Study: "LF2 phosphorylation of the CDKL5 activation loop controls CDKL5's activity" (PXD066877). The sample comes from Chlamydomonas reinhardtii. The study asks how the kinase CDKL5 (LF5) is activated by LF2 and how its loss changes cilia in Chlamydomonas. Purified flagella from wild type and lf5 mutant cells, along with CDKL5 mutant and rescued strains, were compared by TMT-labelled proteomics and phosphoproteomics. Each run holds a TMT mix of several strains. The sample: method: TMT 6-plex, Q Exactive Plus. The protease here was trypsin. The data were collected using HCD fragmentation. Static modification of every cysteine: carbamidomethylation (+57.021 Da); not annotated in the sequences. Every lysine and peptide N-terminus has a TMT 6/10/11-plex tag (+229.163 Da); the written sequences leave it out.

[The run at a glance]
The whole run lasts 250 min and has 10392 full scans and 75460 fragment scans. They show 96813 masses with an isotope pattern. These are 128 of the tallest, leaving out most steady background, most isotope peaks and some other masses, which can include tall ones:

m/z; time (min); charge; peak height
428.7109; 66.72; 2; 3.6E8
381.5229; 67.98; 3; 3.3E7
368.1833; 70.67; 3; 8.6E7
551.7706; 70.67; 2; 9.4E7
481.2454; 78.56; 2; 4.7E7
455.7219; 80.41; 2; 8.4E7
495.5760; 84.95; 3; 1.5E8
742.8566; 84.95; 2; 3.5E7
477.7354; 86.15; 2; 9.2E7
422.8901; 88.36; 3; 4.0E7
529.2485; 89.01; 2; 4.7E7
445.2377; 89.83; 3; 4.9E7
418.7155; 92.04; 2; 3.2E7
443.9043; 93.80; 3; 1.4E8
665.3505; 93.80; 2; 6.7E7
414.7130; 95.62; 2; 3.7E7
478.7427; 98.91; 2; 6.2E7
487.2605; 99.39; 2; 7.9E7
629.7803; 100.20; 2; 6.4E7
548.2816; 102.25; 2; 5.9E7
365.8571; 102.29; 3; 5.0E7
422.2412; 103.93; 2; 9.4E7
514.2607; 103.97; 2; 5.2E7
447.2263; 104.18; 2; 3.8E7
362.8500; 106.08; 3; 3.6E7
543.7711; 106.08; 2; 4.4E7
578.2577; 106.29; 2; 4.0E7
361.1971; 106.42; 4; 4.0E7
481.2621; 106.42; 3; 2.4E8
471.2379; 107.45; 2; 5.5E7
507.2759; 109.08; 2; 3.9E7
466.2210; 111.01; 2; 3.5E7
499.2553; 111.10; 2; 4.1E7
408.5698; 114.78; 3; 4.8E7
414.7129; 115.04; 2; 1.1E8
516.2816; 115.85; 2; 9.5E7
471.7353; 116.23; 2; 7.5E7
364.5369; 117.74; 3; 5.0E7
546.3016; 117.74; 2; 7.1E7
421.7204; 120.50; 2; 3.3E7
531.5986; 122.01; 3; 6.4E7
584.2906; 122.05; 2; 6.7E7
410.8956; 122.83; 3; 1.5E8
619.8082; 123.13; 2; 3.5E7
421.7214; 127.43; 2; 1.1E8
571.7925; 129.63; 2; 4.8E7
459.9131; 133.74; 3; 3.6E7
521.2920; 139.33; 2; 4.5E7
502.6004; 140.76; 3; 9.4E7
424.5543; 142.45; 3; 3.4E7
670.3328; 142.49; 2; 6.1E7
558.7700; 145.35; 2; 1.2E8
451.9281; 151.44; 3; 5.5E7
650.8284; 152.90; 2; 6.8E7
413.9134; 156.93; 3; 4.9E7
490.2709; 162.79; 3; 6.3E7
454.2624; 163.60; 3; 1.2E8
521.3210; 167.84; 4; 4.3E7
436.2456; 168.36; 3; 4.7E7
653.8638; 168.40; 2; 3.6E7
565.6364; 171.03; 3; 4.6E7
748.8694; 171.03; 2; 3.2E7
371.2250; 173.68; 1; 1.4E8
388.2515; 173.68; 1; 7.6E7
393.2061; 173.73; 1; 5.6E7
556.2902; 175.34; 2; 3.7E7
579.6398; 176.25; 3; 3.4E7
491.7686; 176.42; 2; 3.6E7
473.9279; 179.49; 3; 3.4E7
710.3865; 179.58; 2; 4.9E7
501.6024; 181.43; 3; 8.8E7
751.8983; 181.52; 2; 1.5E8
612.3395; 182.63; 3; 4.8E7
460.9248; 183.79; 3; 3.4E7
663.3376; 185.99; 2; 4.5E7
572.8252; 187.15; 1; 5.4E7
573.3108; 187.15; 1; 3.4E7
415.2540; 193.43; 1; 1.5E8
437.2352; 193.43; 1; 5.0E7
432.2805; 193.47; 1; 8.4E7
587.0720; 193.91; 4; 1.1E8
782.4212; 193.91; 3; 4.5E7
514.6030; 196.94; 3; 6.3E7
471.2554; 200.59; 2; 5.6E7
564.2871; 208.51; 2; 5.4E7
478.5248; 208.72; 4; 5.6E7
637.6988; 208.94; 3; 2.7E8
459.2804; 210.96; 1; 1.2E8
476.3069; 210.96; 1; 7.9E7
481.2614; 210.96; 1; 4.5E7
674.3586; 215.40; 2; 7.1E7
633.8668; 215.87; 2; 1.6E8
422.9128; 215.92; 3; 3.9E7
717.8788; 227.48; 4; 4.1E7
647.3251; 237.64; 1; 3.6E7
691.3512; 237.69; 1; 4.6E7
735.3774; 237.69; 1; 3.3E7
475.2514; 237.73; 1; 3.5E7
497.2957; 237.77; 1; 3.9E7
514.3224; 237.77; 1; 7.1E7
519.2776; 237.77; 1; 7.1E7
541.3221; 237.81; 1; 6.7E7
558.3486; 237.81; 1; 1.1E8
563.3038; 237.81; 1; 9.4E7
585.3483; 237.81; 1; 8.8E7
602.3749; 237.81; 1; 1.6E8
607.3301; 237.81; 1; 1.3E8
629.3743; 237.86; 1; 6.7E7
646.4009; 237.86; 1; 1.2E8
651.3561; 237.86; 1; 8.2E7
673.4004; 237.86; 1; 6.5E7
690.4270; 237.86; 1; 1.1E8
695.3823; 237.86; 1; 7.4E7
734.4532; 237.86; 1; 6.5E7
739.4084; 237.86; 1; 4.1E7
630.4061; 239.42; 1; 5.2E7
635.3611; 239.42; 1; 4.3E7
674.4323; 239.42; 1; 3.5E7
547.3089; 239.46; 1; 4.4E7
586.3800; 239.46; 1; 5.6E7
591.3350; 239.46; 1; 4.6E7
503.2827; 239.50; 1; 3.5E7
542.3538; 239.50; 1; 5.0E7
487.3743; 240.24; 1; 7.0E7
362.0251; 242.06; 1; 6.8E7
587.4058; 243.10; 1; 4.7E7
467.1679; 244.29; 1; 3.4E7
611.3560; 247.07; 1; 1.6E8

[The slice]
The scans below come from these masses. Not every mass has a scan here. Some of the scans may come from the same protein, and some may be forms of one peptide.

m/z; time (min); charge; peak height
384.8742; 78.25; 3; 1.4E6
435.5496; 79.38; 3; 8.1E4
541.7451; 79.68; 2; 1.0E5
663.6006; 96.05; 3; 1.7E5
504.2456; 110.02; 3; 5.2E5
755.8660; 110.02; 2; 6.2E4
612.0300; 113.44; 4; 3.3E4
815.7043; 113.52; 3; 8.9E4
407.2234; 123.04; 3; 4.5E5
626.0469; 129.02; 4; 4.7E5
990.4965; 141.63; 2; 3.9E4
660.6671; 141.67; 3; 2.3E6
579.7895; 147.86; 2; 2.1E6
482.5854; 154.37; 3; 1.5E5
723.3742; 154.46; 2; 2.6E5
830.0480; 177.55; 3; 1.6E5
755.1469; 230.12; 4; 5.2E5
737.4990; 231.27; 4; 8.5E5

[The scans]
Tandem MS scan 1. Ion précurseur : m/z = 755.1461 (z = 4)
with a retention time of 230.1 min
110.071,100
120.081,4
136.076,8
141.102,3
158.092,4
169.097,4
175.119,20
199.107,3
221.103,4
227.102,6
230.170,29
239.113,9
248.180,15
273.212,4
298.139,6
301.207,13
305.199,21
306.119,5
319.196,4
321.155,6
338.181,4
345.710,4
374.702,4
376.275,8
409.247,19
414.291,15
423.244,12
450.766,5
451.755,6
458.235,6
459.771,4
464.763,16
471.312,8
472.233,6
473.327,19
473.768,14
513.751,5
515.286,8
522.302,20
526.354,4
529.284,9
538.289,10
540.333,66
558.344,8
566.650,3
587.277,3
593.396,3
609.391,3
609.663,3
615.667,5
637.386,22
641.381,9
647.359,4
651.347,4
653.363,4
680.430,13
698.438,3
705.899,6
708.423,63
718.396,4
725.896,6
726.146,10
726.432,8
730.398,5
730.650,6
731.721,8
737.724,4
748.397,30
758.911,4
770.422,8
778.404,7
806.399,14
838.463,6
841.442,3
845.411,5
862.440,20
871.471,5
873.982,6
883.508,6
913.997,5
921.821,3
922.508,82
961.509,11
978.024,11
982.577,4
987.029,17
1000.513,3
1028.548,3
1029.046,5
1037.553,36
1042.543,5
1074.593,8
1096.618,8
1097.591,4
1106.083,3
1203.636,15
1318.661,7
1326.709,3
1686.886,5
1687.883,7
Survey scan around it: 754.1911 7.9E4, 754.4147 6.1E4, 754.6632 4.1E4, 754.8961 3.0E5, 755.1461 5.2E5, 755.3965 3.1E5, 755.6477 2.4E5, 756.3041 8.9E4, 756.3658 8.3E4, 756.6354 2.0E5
Candidate sequences:
* ALGS(ph)PAHTEPAKDELVNPEALYR at M+1: 99%
Peaks accounted for:
* 110.071 = immonium H
* 922.508 = y14++
* 540.333 = b4-H3PO4
* 708.423 = b6-H3PO4
* 1037.553 = y16++
* 748.397 = y6
* 230.170 = cleaved tag
* 637.386 = b5-H3PO4
* 522.302 = y4
* 862.440 = y7
* 175.119 = y1
* 987.029 = y15++
* 1203.636 = y10
* 414.291 = b2
* 473.768 = b8-H3PO4++
* 806.399 = b6
* 301.207 = b1
* 423.244 = b7-H3PO4++
* 978.024 = y15-H2O++
* 961.509 = y8
* 538.289 = b9-H3PO4++
* 239.113 = internal HT
* 641.381 = internal PAKD
* 529.284 = y9-NH3++
* 471.312 = b3
* 1074.593 = y9
* 770.422 = internal PAKDE
* 136.076 = immonium Y
* 778.404 = a6
* 1318.661 = y11
* 472.233 = b7++
* 298.139 = internal EPA
* 873.982 = y13++
* 838.463 = y12++
* 321.155 = y2-NH3
* 883.508 = internal PAKDEL
* 730.650 = precursor-H3PO4++++ 13C
* 227.102 = internal EP
* 845.411 = y7-NH3
* 730.398 = precursor-H3PO4++++
* 1029.046 = y16-NH3++
* 913.997 = y14-NH3++
* 513.751 = b8-H2O++
* 273.212 = a1
* 338.181 = y2
* 221.103 = internal HT-H2O
* 651.347 = y5
* 169.097 = internal PA
* 737.724 = y17+++
* 374.702 = y6++
* 526.354 = internal PAK
* 158.092 = y1-NH3
* 199.107 = internal EP-CO
* 841.442 = b12-NH3++
* 141.102 = internal PA-CO
* 1106.083 = y17++
* 587.277 = b9++

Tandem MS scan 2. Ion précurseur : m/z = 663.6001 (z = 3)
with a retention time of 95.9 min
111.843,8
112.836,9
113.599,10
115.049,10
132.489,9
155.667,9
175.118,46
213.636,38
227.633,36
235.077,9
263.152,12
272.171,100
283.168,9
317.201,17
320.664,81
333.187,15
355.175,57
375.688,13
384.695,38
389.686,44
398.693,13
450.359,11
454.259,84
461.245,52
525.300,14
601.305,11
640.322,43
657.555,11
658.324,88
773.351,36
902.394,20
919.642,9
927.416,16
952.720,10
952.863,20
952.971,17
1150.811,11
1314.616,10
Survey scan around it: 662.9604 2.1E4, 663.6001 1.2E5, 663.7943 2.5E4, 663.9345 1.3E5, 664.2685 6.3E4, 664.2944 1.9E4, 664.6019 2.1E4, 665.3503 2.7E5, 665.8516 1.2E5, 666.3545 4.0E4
Candidate sequences:
* SHADS(ph)SEEDGGM(ox)GATGR: 85%
* SHADSS(ph)EEDGGM(ox)GATGR: 15%
Too few site-determining ions to place the modification firmly.
Peaks accounted for, taking the likeliest candidate:
* 658.324 = y8-CH4SO
* 454.259 = b2
* 320.664 = b4++
* 355.175 = b5-H3PO4++
* 461.245 = y5
* 175.118 = y1
* 640.322 = b4
* 227.633 = b2++
* 773.351 = y9-CH4SO
* 902.394 = y10-CH4SO
* 317.201 = b1
* 333.187 = y3
* 525.300 = b3
* 398.693 = b6-H3PO4++
* 263.152 = b3++
* 601.305 = y7-CH4SO
* 115.049 = internal GG

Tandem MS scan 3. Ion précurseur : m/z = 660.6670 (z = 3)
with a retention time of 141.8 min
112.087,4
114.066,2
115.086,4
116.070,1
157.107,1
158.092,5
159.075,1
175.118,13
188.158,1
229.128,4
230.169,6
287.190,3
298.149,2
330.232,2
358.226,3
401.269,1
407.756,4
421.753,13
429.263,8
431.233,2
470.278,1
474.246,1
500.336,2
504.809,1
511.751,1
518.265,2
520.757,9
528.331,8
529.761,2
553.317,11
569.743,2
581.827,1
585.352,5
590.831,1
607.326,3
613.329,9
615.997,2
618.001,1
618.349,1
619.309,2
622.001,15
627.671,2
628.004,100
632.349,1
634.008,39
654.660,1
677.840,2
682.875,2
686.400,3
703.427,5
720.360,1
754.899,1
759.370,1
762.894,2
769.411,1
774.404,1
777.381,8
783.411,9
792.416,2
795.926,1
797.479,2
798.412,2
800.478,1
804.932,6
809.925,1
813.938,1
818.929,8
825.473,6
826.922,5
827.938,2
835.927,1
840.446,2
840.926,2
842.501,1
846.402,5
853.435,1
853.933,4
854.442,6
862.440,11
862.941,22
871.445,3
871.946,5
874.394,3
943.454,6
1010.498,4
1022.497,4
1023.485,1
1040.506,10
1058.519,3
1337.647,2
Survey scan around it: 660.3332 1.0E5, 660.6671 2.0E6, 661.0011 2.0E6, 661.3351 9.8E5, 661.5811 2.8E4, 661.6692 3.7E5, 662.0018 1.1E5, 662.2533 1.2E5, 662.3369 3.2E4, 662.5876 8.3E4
Candidate sequences:
* GAAVGTRPPS(ph)GTTSGGAAR: 99%
Peaks accounted for:
* 628.004 = precursor-H3PO4+++
* 421.753 = b7++
* 175.118 = y1
* 553.317 = b10-H3PO4++
* 1040.506 = y12-H3PO4
* 520.757 = y12-H3PO4++
* 783.411 = b16-H3PO4++
* 528.331 = b4
* 429.263 = b3
* 818.929 = b17-H3PO4++
* 777.381 = y9
* 825.473 = b7-NH3
* 854.442 = b18-H3PO4++
* 230.169 = cleaved tag
* 943.454 = y11-H3PO4
* 846.402 = y10-H3PO4
* 158.092 = y1-NH3
* 585.352 = b5
* 229.128 = y2-NH3
* 112.087 = immonium R-NH3
* 358.226 = b2
* 686.400 = b6
* 287.190 = b1
* 798.412 = y18-H3PO4++
* 762.894 = y17-H3PO4++
* 518.265 = y6
* 677.840 = y15-H3PO4++
* 431.233 = y5
* 500.336 = a4
* 330.232 = a2
* 619.309 = y7
* 682.875 = b13-H3PO4++
* 569.743 = y12++
* 470.278 = b8++
* 754.899 = b15-H3PO4++
* 632.349 = b12-H3PO4++
* 654.660 = precursor-H2O+++
* 720.360 = y8
* 157.107 = y1-H2O
* 842.501 = b7
* 401.269 = a3
* 581.827 = b11-H3PO4++
* 759.370 = y9-H2O
* 159.075 = internal GT

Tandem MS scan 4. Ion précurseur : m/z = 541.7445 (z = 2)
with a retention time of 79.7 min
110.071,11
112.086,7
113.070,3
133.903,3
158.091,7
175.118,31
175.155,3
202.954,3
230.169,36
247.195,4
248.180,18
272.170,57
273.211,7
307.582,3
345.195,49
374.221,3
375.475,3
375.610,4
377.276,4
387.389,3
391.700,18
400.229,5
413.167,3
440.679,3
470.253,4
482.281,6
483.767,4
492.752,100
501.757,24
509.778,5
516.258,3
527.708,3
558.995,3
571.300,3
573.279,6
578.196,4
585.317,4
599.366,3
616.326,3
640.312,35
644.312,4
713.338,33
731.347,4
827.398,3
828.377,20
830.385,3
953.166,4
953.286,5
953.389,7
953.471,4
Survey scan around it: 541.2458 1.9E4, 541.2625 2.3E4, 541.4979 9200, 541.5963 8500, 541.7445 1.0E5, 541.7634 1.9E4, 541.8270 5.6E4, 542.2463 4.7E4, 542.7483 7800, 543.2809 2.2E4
Candidate sequences:
* DGGGGAS(ph)PR: 99%
Peaks accounted for:
* 492.752 = precursor-H3PO4++
* 272.170 = y2
* 345.195 = b1
* 230.169 = cleaved tag
* 640.312 = y8-H3PO4
* 713.338 = b7-H3PO4
* 175.118 = y1
* 158.091 = y1-NH3
* 112.086 = immonium R-NH3
* 573.279 = b5
* 644.312 = b6
* 516.258 = b4
* 616.326 = a6
* 374.221 = a2

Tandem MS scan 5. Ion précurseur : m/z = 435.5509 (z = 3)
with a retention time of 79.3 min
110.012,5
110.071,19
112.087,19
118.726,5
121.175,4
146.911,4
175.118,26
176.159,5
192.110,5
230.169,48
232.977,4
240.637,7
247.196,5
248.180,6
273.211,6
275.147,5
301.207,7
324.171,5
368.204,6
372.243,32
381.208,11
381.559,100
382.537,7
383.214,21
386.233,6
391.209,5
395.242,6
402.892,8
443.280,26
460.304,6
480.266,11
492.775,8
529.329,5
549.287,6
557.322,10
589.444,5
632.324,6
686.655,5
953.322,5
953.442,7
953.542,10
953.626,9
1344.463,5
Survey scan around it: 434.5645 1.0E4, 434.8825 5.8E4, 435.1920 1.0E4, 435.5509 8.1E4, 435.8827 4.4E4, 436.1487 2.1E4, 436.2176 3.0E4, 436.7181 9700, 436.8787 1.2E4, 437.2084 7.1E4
Candidate sequences:
* AAANTS(ph)PHAR: 65%
Peaks accounted for:
* 230.169 = cleaved tag
* 372.243 = b2
* 175.118 = y1
* 443.280 = b3
* 383.214 = y3
* 112.087 = immonium R-NH3
* 110.071 = immonium H
* 480.266 = y4
* 557.322 = b4
* 402.892 = precursor-H3PO4+++
* 240.637 = y4++
* 301.207 = b1
* 273.211 = a1
* 549.287 = y5-H3PO4
* 275.147 = y5-H3PO4++
* 192.110 = y3++
* 529.329 = a4

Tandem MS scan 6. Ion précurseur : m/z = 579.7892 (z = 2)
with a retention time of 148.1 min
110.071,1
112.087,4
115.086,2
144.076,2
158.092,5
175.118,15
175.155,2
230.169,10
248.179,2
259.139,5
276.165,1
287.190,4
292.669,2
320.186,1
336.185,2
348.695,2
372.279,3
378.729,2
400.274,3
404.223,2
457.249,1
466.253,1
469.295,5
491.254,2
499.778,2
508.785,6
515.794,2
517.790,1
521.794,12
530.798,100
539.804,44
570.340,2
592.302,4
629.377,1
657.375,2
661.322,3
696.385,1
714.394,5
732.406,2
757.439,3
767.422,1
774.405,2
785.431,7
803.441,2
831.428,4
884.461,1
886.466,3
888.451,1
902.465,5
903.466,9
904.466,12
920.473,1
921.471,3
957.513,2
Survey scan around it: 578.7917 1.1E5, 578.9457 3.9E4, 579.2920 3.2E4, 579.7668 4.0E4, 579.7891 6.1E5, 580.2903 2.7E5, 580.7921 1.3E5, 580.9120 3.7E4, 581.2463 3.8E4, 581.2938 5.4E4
Candidate sequences:
* GLS(ph)TSGATR: 99%
Peaks accounted for:
* 530.798 = precursor-H3PO4++
* 175.118 = y1
* 230.169 = cleaved tag
* 785.431 = b7-H3PO4
* 714.394 = b6-H3PO4
* 158.092 = y1-NH3
* 469.295 = b3-H3PO4
* 259.139 = y2-NH3
* 287.190 = b1
* 112.087 = immonium R-NH3
* 592.302 = y6
* 400.274 = b2
* 372.279 = a2
* 661.322 = y7-H3PO4
* 570.340 = b4-H3PO4
* 491.254 = y5
* 657.375 = b5-H3PO4
* 774.405 = y8-H3PO4
* 404.223 = y4
* 276.165 = y2

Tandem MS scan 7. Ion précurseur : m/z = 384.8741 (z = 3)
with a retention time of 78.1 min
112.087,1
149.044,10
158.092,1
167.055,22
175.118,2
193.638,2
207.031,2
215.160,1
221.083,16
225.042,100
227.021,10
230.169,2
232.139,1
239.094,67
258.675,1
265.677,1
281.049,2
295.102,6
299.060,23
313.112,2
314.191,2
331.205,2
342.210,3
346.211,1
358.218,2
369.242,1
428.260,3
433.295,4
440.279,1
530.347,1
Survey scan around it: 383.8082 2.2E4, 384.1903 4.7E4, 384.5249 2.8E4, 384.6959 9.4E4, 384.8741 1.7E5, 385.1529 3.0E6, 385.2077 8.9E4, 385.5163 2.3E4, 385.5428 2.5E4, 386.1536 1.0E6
Candidate sequences:
* RAST(ph)PVGR: 50%
* RAS(ph)TPVGR: 40%
Too few site-determining ions to place the modification firmly.
Peaks accounted for, taking the likeliest candidate:
* 428.260 = y4
* 193.638 = b1++
* 331.205 = y3
* 314.191 = b4-H3PO4++
* 175.118 = y1
* 230.169 = cleaved tag
* 232.139 = y2
* 440.279 = b2-NH3
* 112.087 = immonium R-NH3
* 158.092 = y1-NH3

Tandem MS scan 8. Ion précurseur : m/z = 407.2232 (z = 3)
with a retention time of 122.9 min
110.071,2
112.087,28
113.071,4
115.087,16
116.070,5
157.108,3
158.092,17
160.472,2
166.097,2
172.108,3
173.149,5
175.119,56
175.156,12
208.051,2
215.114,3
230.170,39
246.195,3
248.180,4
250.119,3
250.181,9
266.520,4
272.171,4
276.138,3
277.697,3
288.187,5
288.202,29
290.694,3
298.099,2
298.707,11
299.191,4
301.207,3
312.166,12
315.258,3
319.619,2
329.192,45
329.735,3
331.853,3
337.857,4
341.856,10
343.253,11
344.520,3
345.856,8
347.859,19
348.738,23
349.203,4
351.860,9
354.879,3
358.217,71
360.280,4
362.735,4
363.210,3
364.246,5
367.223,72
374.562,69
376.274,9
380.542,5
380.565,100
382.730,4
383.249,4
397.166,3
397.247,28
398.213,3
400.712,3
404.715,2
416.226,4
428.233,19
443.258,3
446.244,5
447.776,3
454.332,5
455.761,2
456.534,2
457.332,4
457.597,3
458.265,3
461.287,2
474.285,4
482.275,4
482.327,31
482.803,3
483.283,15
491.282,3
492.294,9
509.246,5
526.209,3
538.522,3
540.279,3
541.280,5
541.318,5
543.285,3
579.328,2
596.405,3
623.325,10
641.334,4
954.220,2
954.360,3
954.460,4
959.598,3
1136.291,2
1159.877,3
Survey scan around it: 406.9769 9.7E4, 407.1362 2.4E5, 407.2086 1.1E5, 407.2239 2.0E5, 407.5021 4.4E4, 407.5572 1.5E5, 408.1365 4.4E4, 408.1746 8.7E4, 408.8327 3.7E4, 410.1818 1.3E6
Candidate sequences:
* LRPQS(ph)PGR: 98%
Peaks accounted for:
* 374.562 = precursor-H3PO4+++
* 175.119 = y1
* 329.192 = y3
* 230.170 = cleaved tag
* 482.327 = b2-NH3
* 112.087 = immonium R-NH3
* 397.247 = b5-H3PO4++
* 158.092 = y1-NH3
* 312.166 = y3-NH3
* 343.253 = b1
* 298.707 = b3++
* 623.325 = y6-H3PO4
* 250.181 = b2++
* 474.285 = b7-H3PO4++
* 362.735 = b4++
* 215.114 = y2-NH3
* 157.108 = y1-H2O
* 596.405 = b3
* 315.258 = a1
* 398.213 = y4-H3PO4

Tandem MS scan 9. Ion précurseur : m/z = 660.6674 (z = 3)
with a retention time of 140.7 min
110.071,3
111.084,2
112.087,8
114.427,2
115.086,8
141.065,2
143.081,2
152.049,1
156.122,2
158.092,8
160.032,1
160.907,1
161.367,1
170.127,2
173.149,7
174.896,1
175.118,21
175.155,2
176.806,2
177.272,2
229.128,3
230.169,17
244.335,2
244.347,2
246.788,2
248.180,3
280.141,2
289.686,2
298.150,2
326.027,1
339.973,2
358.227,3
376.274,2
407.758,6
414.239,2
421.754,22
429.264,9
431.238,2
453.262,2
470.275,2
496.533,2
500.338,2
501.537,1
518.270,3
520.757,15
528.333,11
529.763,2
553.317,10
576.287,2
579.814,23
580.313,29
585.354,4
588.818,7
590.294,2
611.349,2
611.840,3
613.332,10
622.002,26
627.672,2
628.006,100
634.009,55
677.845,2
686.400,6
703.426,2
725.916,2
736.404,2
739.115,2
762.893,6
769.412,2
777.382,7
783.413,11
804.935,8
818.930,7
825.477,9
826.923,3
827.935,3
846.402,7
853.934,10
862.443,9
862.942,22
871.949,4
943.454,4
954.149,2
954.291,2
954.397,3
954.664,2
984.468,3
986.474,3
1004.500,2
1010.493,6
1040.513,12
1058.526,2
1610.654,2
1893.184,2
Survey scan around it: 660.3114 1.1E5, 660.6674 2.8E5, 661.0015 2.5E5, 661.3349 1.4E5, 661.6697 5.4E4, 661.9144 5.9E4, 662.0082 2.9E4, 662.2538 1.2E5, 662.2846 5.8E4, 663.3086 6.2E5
Same precursor as scan 3. The peaks in common include that scan's b4, b5, b6, b7++, y1, y5, y6 and y9.
Candidate sequences:
* GAAVGTRPPS(ph)GTTSGGAAR: 99%
Peaks accounted for:
* 628.006 = precursor-H3PO4+++
* 421.754 = b7++
* 175.118 = y1
* 230.169 = cleaved tag
* 520.757 = y12-H3PO4++
* 1040.513 = y12-H3PO4
* 528.333 = b4
* 783.413 = b16-H3PO4++
* 553.317 = b10-H3PO4++
* 429.264 = b3
* 825.477 = b7-NH3
* 158.092 = y1-NH3
* 115.086 = internal AA-CO
* 112.087 = immonium R-NH3
* 818.930 = b17-H3PO4++
* 777.382 = y9
* 846.402 = y10-H3PO4
* 762.893 = y17-H3PO4++
* 686.400 = b6
* 943.454 = y11-H3PO4
* 585.354 = b5
* 229.128 = y2-NH3
* 358.227 = b2
* 518.270 = y6
* 143.081 = internal AA
* 500.338 = a4
* 677.845 = y15-H3PO4++
* 431.238 = y5

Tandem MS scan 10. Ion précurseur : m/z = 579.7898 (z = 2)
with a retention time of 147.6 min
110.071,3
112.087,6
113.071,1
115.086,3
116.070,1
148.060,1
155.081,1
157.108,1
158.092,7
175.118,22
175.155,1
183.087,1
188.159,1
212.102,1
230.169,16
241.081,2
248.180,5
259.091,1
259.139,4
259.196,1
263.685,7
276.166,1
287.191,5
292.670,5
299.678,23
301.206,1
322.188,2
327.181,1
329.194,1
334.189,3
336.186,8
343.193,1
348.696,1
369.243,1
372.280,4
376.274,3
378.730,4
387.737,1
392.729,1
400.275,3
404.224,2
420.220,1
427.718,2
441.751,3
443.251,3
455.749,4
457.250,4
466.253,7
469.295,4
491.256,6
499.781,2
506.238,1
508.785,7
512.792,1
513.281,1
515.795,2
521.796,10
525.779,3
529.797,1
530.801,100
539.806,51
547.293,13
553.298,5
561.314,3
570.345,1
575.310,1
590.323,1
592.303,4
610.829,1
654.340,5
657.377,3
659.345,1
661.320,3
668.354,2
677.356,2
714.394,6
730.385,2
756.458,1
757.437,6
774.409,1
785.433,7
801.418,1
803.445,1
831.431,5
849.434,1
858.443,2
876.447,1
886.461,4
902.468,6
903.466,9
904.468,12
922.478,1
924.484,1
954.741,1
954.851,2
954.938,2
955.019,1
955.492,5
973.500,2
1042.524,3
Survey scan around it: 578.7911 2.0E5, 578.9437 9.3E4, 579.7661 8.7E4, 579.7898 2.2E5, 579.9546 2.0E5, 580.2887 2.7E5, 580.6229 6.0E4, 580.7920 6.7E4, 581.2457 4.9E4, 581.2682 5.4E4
Same precursor as scan 6. Shared peaks include scan 6's b1, b2, y1, y2, y4, y5 and y6.
Candidate sequences:
* GLS(ph)TSGATR: 98%
Peaks accounted for:
* 530.801 = precursor-H3PO4++
* 175.118 = y1
* 230.169 = cleaved tag
* 158.092 = y1-NH3
* 785.433 = b7-H3PO4
* 491.256 = y5
* 112.087 = immonium R-NH3
* 714.394 = b6-H3PO4
* 287.191 = b1
* 592.303 = y6
* 372.280 = a2
* 469.295 = b3-H3PO4
* 259.139 = y2-NH3
* 657.377 = b5-H3PO4
* 400.275 = b2
* 661.320 = y7-H3PO4
* 404.224 = y4
* 157.108 = y1-H2O
* 259.196 = a1
* 774.409 = y8-H3PO4
* 276.166 = y2
* 570.345 = b4-H3PO4
* 329.194 = y3-H2O

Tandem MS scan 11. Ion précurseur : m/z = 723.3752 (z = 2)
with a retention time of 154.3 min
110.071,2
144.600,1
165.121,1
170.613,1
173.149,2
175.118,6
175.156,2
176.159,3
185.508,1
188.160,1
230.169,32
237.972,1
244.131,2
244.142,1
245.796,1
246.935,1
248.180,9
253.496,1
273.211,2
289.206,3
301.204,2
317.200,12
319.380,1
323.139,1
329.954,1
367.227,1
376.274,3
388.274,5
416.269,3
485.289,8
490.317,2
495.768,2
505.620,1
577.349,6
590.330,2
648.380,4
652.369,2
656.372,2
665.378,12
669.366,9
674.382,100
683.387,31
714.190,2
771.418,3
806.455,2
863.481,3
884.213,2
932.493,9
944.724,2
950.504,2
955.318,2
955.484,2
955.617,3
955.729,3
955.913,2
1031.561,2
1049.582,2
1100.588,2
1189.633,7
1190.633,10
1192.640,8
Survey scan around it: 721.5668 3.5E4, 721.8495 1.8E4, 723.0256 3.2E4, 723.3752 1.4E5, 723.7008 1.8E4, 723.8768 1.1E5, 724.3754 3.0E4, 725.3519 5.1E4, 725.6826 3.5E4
Candidate sequences:
* SVS(ph)GGTASGGK: 98%
Peaks accounted for:
* 674.382 = precursor-H3PO4++
* 230.169 = cleaved tag
* 317.200 = b1
* 932.493 = y9-H3PO4
* 485.289 = b3-H3PO4
* 577.349 = y4
* 388.274 = a2
* 648.380 = y5
* 771.418 = b7-H3PO4
* 376.274 = y1
* 863.481 = y8
* 289.206 = a1
* 416.269 = b2
* 490.317 = y3
* 806.455 = y7
* 1031.561 = y10-H3PO4

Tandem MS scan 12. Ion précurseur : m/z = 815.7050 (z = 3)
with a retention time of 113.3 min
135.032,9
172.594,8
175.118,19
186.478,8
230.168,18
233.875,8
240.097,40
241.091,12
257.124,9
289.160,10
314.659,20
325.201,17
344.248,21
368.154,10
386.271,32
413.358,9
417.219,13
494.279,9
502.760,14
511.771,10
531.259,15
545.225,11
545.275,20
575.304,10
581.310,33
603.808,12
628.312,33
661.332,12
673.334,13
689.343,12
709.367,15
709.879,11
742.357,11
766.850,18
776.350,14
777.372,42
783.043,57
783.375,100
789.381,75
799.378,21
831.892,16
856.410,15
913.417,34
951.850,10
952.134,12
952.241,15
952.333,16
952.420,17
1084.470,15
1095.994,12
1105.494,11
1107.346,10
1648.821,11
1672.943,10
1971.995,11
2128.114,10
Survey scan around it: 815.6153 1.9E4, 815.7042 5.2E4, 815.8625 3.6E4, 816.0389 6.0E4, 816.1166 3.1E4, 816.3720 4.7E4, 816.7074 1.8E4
Candidate sequences:
* RPPS(ph)SGGGGGAGGGGGGGGGGGPGGGAGGR: 90%
* RPPSS(ph)GGGGGAGGGGGGGGGGGPGGGAGGR: 10%
Too few site-determining ions to place the modification firmly.
Peaks accounted for, taking the likeliest candidate:
* 783.375 = precursor-H3PO4+++ 13C
* 783.043 = precursor-H3PO4+++
* 913.417 = y13
* 628.312 = y8
* 386.271 = b1
* 799.378 = y11
* 314.659 = y8++
* 175.118 = y1
* 766.850 = b17++
* 230.168 = cleaved tag
* 325.201 = b4-H3PO4++
* 831.892 = b21-H3PO4++
* 1084.470 = y16
* 531.259 = y7
* 856.410 = y12
* 417.219 = y5
* 603.808 = b13-H3PO4++
* 689.343 = b16-H3PO4++
* 742.357 = y10
* 289.160 = y3
* 575.304 = b12-H3PO4++

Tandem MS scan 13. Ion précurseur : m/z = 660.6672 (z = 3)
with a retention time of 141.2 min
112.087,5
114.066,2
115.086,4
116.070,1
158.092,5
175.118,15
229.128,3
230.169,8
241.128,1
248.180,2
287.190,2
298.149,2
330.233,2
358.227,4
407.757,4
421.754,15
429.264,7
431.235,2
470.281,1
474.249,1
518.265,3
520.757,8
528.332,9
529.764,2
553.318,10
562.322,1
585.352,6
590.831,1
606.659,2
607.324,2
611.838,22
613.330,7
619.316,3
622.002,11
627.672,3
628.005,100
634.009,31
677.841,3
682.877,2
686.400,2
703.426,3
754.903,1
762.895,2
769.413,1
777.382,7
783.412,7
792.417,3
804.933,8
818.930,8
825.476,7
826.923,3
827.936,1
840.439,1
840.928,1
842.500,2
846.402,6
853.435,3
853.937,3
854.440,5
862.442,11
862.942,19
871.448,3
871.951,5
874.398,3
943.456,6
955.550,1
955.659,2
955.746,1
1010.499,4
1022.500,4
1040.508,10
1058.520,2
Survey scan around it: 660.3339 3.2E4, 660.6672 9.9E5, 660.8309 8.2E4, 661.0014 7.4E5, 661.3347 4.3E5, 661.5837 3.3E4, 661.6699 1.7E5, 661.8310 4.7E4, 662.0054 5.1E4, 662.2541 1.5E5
Same precursor as scan 3. Recurring here: that scan's b7, b7++, b8++, y1, y5, y6, y7 and y9.
Candidate sequences:
* GAAVGTRPPS(ph)GTTSGGAAR: 90%
* GAAVGTRPPSGT(ph)TSGGAAR: 5%
Too few site-determining ions to place the modification firmly.
Peaks accounted for, taking the likeliest candidate:
* 628.005 = precursor-H3PO4+++
* 421.754 = b7++
* 175.118 = y1
* 1040.508 = y12-H3PO4
* 553.318 = b10-H3PO4++
* 528.332 = b4
* 520.757 = y12-H3PO4++
* 818.930 = b17-H3PO4++
* 230.169 = cleaved tag
* 825.476 = b7-NH3
* 777.382 = y9
* 783.412 = b16-H3PO4++
* 429.264 = b3
* 943.456 = y11-H3PO4
* 585.352 = b5
* 846.402 = y10-H3PO4
* 112.087 = immonium R-NH3
* 158.092 = y1-NH3
* 358.227 = b2
* 619.316 = y7
* 518.265 = y6
* 677.841 = y15-H3PO4++
* 229.128 = y2-NH3
* 686.400 = b6
* 330.233 = a2
* 762.895 = y17-H3PO4++
* 431.235 = y5
* 682.877 = b13-H3PO4++
* 287.190 = b1
* 842.500 = b7
* 470.281 = b8++
* 754.903 = b15-H3PO4++

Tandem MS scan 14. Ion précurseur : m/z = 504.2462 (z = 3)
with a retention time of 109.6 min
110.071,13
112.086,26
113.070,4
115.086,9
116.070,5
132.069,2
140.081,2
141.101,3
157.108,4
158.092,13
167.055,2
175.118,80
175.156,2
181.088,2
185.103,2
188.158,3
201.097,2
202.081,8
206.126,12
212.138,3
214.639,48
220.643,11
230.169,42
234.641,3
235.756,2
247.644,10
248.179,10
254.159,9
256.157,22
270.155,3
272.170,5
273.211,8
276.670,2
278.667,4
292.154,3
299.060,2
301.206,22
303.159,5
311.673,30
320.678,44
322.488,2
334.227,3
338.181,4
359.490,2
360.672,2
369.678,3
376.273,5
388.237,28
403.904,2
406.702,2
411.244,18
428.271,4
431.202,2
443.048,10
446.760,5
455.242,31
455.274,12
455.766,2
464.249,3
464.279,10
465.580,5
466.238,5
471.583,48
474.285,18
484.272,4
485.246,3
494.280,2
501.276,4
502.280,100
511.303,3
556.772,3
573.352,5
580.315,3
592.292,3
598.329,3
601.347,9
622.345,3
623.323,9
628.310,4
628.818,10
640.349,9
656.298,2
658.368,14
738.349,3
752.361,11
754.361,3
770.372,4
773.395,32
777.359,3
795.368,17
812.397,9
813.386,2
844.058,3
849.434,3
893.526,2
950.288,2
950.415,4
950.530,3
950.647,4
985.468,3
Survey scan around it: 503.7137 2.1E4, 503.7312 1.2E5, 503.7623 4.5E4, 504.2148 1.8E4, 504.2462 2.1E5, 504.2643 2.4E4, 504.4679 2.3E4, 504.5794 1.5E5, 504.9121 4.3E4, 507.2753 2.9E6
Candidate sequences:
* ASNVGDET(ph)PRR: 99%
Peaks accounted for:
* 502.280 = b3
* 175.118 = y1
* 214.639 = y3++
* 471.583 = precursor-H3PO4+++
* 320.678 = y5-H3PO4++
* 230.169 = cleaved tag
* 773.395 = b6
* 388.237 = b2
* 112.086 = immonium R-NH3
* 256.157 = y4-H3PO4++
* 301.206 = b1
* 474.285 = a3
* 411.244 = y3-NH3
* 658.368 = b5
* 158.092 = y1-NH3
* 206.126 = y3-NH3++
* 254.159 = internal PR
* 601.347 = b4
* 812.397 = y7-H3PO4
* 202.081 = internal SN
* 273.211 = a1
* 573.352 = a4
* 157.108 = y1-H2O
* 428.271 = y3
* 484.272 = b3-H2O
* 556.772 = y10-H3PO4++
* 985.468 = b8-H3PO4
* 511.303 = y4-H3PO4
* 406.702 = y7-H3PO4++

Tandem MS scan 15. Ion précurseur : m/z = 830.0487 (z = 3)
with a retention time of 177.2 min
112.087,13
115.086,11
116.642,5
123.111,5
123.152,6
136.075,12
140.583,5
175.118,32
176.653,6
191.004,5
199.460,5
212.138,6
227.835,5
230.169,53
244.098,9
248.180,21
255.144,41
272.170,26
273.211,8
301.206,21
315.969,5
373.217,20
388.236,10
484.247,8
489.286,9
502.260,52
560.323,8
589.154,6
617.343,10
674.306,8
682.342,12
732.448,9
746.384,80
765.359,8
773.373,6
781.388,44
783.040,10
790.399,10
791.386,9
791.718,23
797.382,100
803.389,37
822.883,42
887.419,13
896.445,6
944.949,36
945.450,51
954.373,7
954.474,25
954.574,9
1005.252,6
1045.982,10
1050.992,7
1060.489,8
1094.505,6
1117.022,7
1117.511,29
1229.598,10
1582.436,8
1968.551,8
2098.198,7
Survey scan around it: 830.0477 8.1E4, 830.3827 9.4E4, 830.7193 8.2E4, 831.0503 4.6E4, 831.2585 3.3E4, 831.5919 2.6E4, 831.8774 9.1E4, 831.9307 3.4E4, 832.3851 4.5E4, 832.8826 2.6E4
Candidate sequences:
* ASTAGEPSYNRAS(ph)NVGDETPR: 90%
* ASTAGEPS(ph)YNRASNVGDETPR: 10%
Too few site-determining ions to place the modification firmly.
Peaks accounted for, taking the likeliest candidate:
* 797.382 = precursor-H3PO4+++
* 746.384 = b6
* 230.169 = cleaved tag
* 502.260 = y4
* 945.450 = b17-H3PO4++ 13C
* 822.883 = y15-H3PO4++
* 255.144 = y2-NH3
* 944.949 = b17-H3PO4++
* 175.118 = y1
* 272.170 = y2
* 301.206 = b1
* 373.217 = y3
* 112.087 = immonium R-NH3
* 887.419 = y8
* 682.342 = b11++
* 136.075 = immonium Y
* 617.343 = b5
* 388.236 = b2
* 489.286 = b3
* 273.211 = a1
* 674.306 = y6
* 560.323 = b4
* 484.247 = y4-H2O
* 773.373 = y7

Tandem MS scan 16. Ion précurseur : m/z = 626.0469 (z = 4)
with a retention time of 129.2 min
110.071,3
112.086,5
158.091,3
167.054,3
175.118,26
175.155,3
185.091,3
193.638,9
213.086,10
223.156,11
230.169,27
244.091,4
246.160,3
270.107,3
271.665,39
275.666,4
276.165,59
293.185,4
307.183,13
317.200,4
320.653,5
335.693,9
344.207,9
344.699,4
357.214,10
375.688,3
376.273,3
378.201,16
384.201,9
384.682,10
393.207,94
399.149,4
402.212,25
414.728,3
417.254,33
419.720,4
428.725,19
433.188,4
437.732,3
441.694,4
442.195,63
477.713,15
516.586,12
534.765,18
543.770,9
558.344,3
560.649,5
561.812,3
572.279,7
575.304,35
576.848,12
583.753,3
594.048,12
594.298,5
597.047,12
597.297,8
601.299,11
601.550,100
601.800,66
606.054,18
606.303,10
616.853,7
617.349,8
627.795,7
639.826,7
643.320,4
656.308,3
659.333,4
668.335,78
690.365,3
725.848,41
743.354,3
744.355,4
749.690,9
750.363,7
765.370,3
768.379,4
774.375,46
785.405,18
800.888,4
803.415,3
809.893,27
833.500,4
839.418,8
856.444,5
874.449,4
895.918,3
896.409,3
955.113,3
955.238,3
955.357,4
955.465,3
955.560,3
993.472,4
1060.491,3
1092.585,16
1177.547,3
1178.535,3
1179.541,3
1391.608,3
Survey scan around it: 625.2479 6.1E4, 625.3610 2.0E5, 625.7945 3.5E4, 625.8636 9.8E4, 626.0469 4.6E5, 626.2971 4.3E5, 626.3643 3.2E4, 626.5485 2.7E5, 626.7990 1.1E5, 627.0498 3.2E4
Candidate sequences:
* RSS(ph)AGDAPDGEGSGDKAETR: 70%
* RS(ph)SAGDAPDGEGSGDKAETR: 30%
Too few site-determining ions to place the modification firmly.
Peaks accounted for, taking the likeliest candidate:
* 601.550 = precursor-H3PO4++++
* 393.207 = b6-H3PO4++
* 668.335 = y11++
* 601.800 = precursor-H3PO4++++ 13C
* 442.195 = b6++
* 276.165 = y2
* 774.375 = y13++
* 725.848 = y12++
* 271.665 = b3-H3PO4++
* 575.304 = y9++
* 417.254 = y5++
* 230.169 = cleaved tag
* 809.893 = y14++
* 175.118 = y1
* 428.725 = b7-H3PO4++
* 785.405 = b6-H3PO4
* 534.765 = b9-H3PO4++
* 1092.585 = y8
* 477.713 = b7++
* 307.183 = b4-H3PO4++
* 516.586 = y13+++
* 213.086 = internal PD
* 384.682 = b5++
* 193.638 = b1++
* 335.693 = b5-H3PO4++
* 627.795 = b11-H3PO4++
* 639.826 = y10++
* 320.653 = b3++
* 856.444 = b7-H3PO4
* 112.086 = immonium R-NH3
* 833.500 = y5
* 433.188 = b6-H2O++
* 399.149 = internal DAPD
* 659.333 = y11-H2O++
* 800.888 = y14-H2O++
* 244.091 = internal AGD
* 656.308 = b12-H3PO4++
* 158.091 = y1-NH3
* 765.370 = y13-H2O++
* 558.344 = internal KAE
* 583.753 = b9++
* 895.918 = y16++
* 185.091 = internal PD-CO
* 270.107 = internal PDG

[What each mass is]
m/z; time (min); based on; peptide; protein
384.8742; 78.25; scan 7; RAST(ph)PVGR (site uncertain); Flagellar associated protein (A0A2K3DQ36)
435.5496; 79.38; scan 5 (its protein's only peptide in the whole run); AAANTS(ph)PHAR (uncertain); tRNA-intron lyase (A0A2K3CYL8), if the peptide is right (rests on one peptide)
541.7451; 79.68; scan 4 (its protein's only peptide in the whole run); DGGGGAS(ph)PR; RING-type domain-containing protein (A0A2K3DP53) (rests on one peptide)
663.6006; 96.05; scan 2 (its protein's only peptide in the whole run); SHADS(ph)SEEDGGM(ox)GATGR (site uncertain); Cyclic nucleotide-binding domain-containing protein (A0A2K3DPH1) (rests on one peptide)
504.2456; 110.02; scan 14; ASNVGDET(ph)PRR; Flagellar associated protein (A0A2K3DQ36)
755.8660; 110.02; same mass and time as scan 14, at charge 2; ASNVGDET(ph)PRR; Flagellar associated protein (A0A2K3DQ36)
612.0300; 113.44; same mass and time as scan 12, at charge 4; RPPS(ph)SGGGGGAGGGGGGGGGGGPGGGAGGR (site uncertain); Uncharacterized protein (A0A2K3DZ62)
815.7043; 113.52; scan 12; RPPS(ph)SGGGGGAGGGGGGGGGGGPGGGAGGR (site uncertain); Uncharacterized protein (A0A2K3DZ62)
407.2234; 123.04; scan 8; LRPQS(ph)PGR; Uncharacterized protein (A0A2K3DZ62)
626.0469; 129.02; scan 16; RSS(ph)AGDAPDGEGSGDKAETR (site uncertain); 1,3-beta-glucan synthase (A0A2K3CZX6)
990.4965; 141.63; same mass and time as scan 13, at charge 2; GAAVGTRPPS(ph)GTTSGGAAR (site uncertain); Flagellar associated protein (A0A2K3DQ36)
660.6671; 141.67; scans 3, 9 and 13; GAAVGTRPPS(ph)GTTSGGAAR; Flagellar associated protein (A0A2K3DQ36)
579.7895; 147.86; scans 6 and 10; GLS(ph)TSGATR; Flagellar associated protein (A0A2K3DQ36)
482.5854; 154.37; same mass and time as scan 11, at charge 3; SVS(ph)GGTASGGK; Flagellar associated protein (A0A2K3DQ36)
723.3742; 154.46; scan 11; SVS(ph)GGTASGGK; Flagellar associated protein (A0A2K3DQ36)
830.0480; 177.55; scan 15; ASTAGEPSYNRAS(ph)NVGDETPR (site uncertain); Flagellar associated protein (A0A2K3DQ36)
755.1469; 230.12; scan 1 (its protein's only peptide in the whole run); ALGS(ph)PAHTEPAKDELVNPEALYR at M+1; Cyclic nucleotide-binding domain-containing protein (A0A2K3DPH1) (rests on one peptide)
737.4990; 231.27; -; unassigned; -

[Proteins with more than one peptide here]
- Scans 1 and 2: 2 peptides of Cyclic nucleotide-binding domain-containing protein (CHLRE_06g278650v5, A0A2K3DPH1). These scans cover residues 734-773 of its 988 residues.
- Scans 3, 6, 7, 9, 10, 11, 13, 14 and 15: 6 peptides of Flagellar associated protein (CHLRE_06g285900v5, A0A2K3DQ36). These scans cover residues 347-366, 491-498, 1414-1432 and 1818-1839 of its 2161 residues.
- Scans 8 and 12: 2 peptides of Uncharacterized protein (CHLRE_03g205000v5, A0A2K3DZ62). These scans cover residues 363-392 and 574-581 of its 875 residues.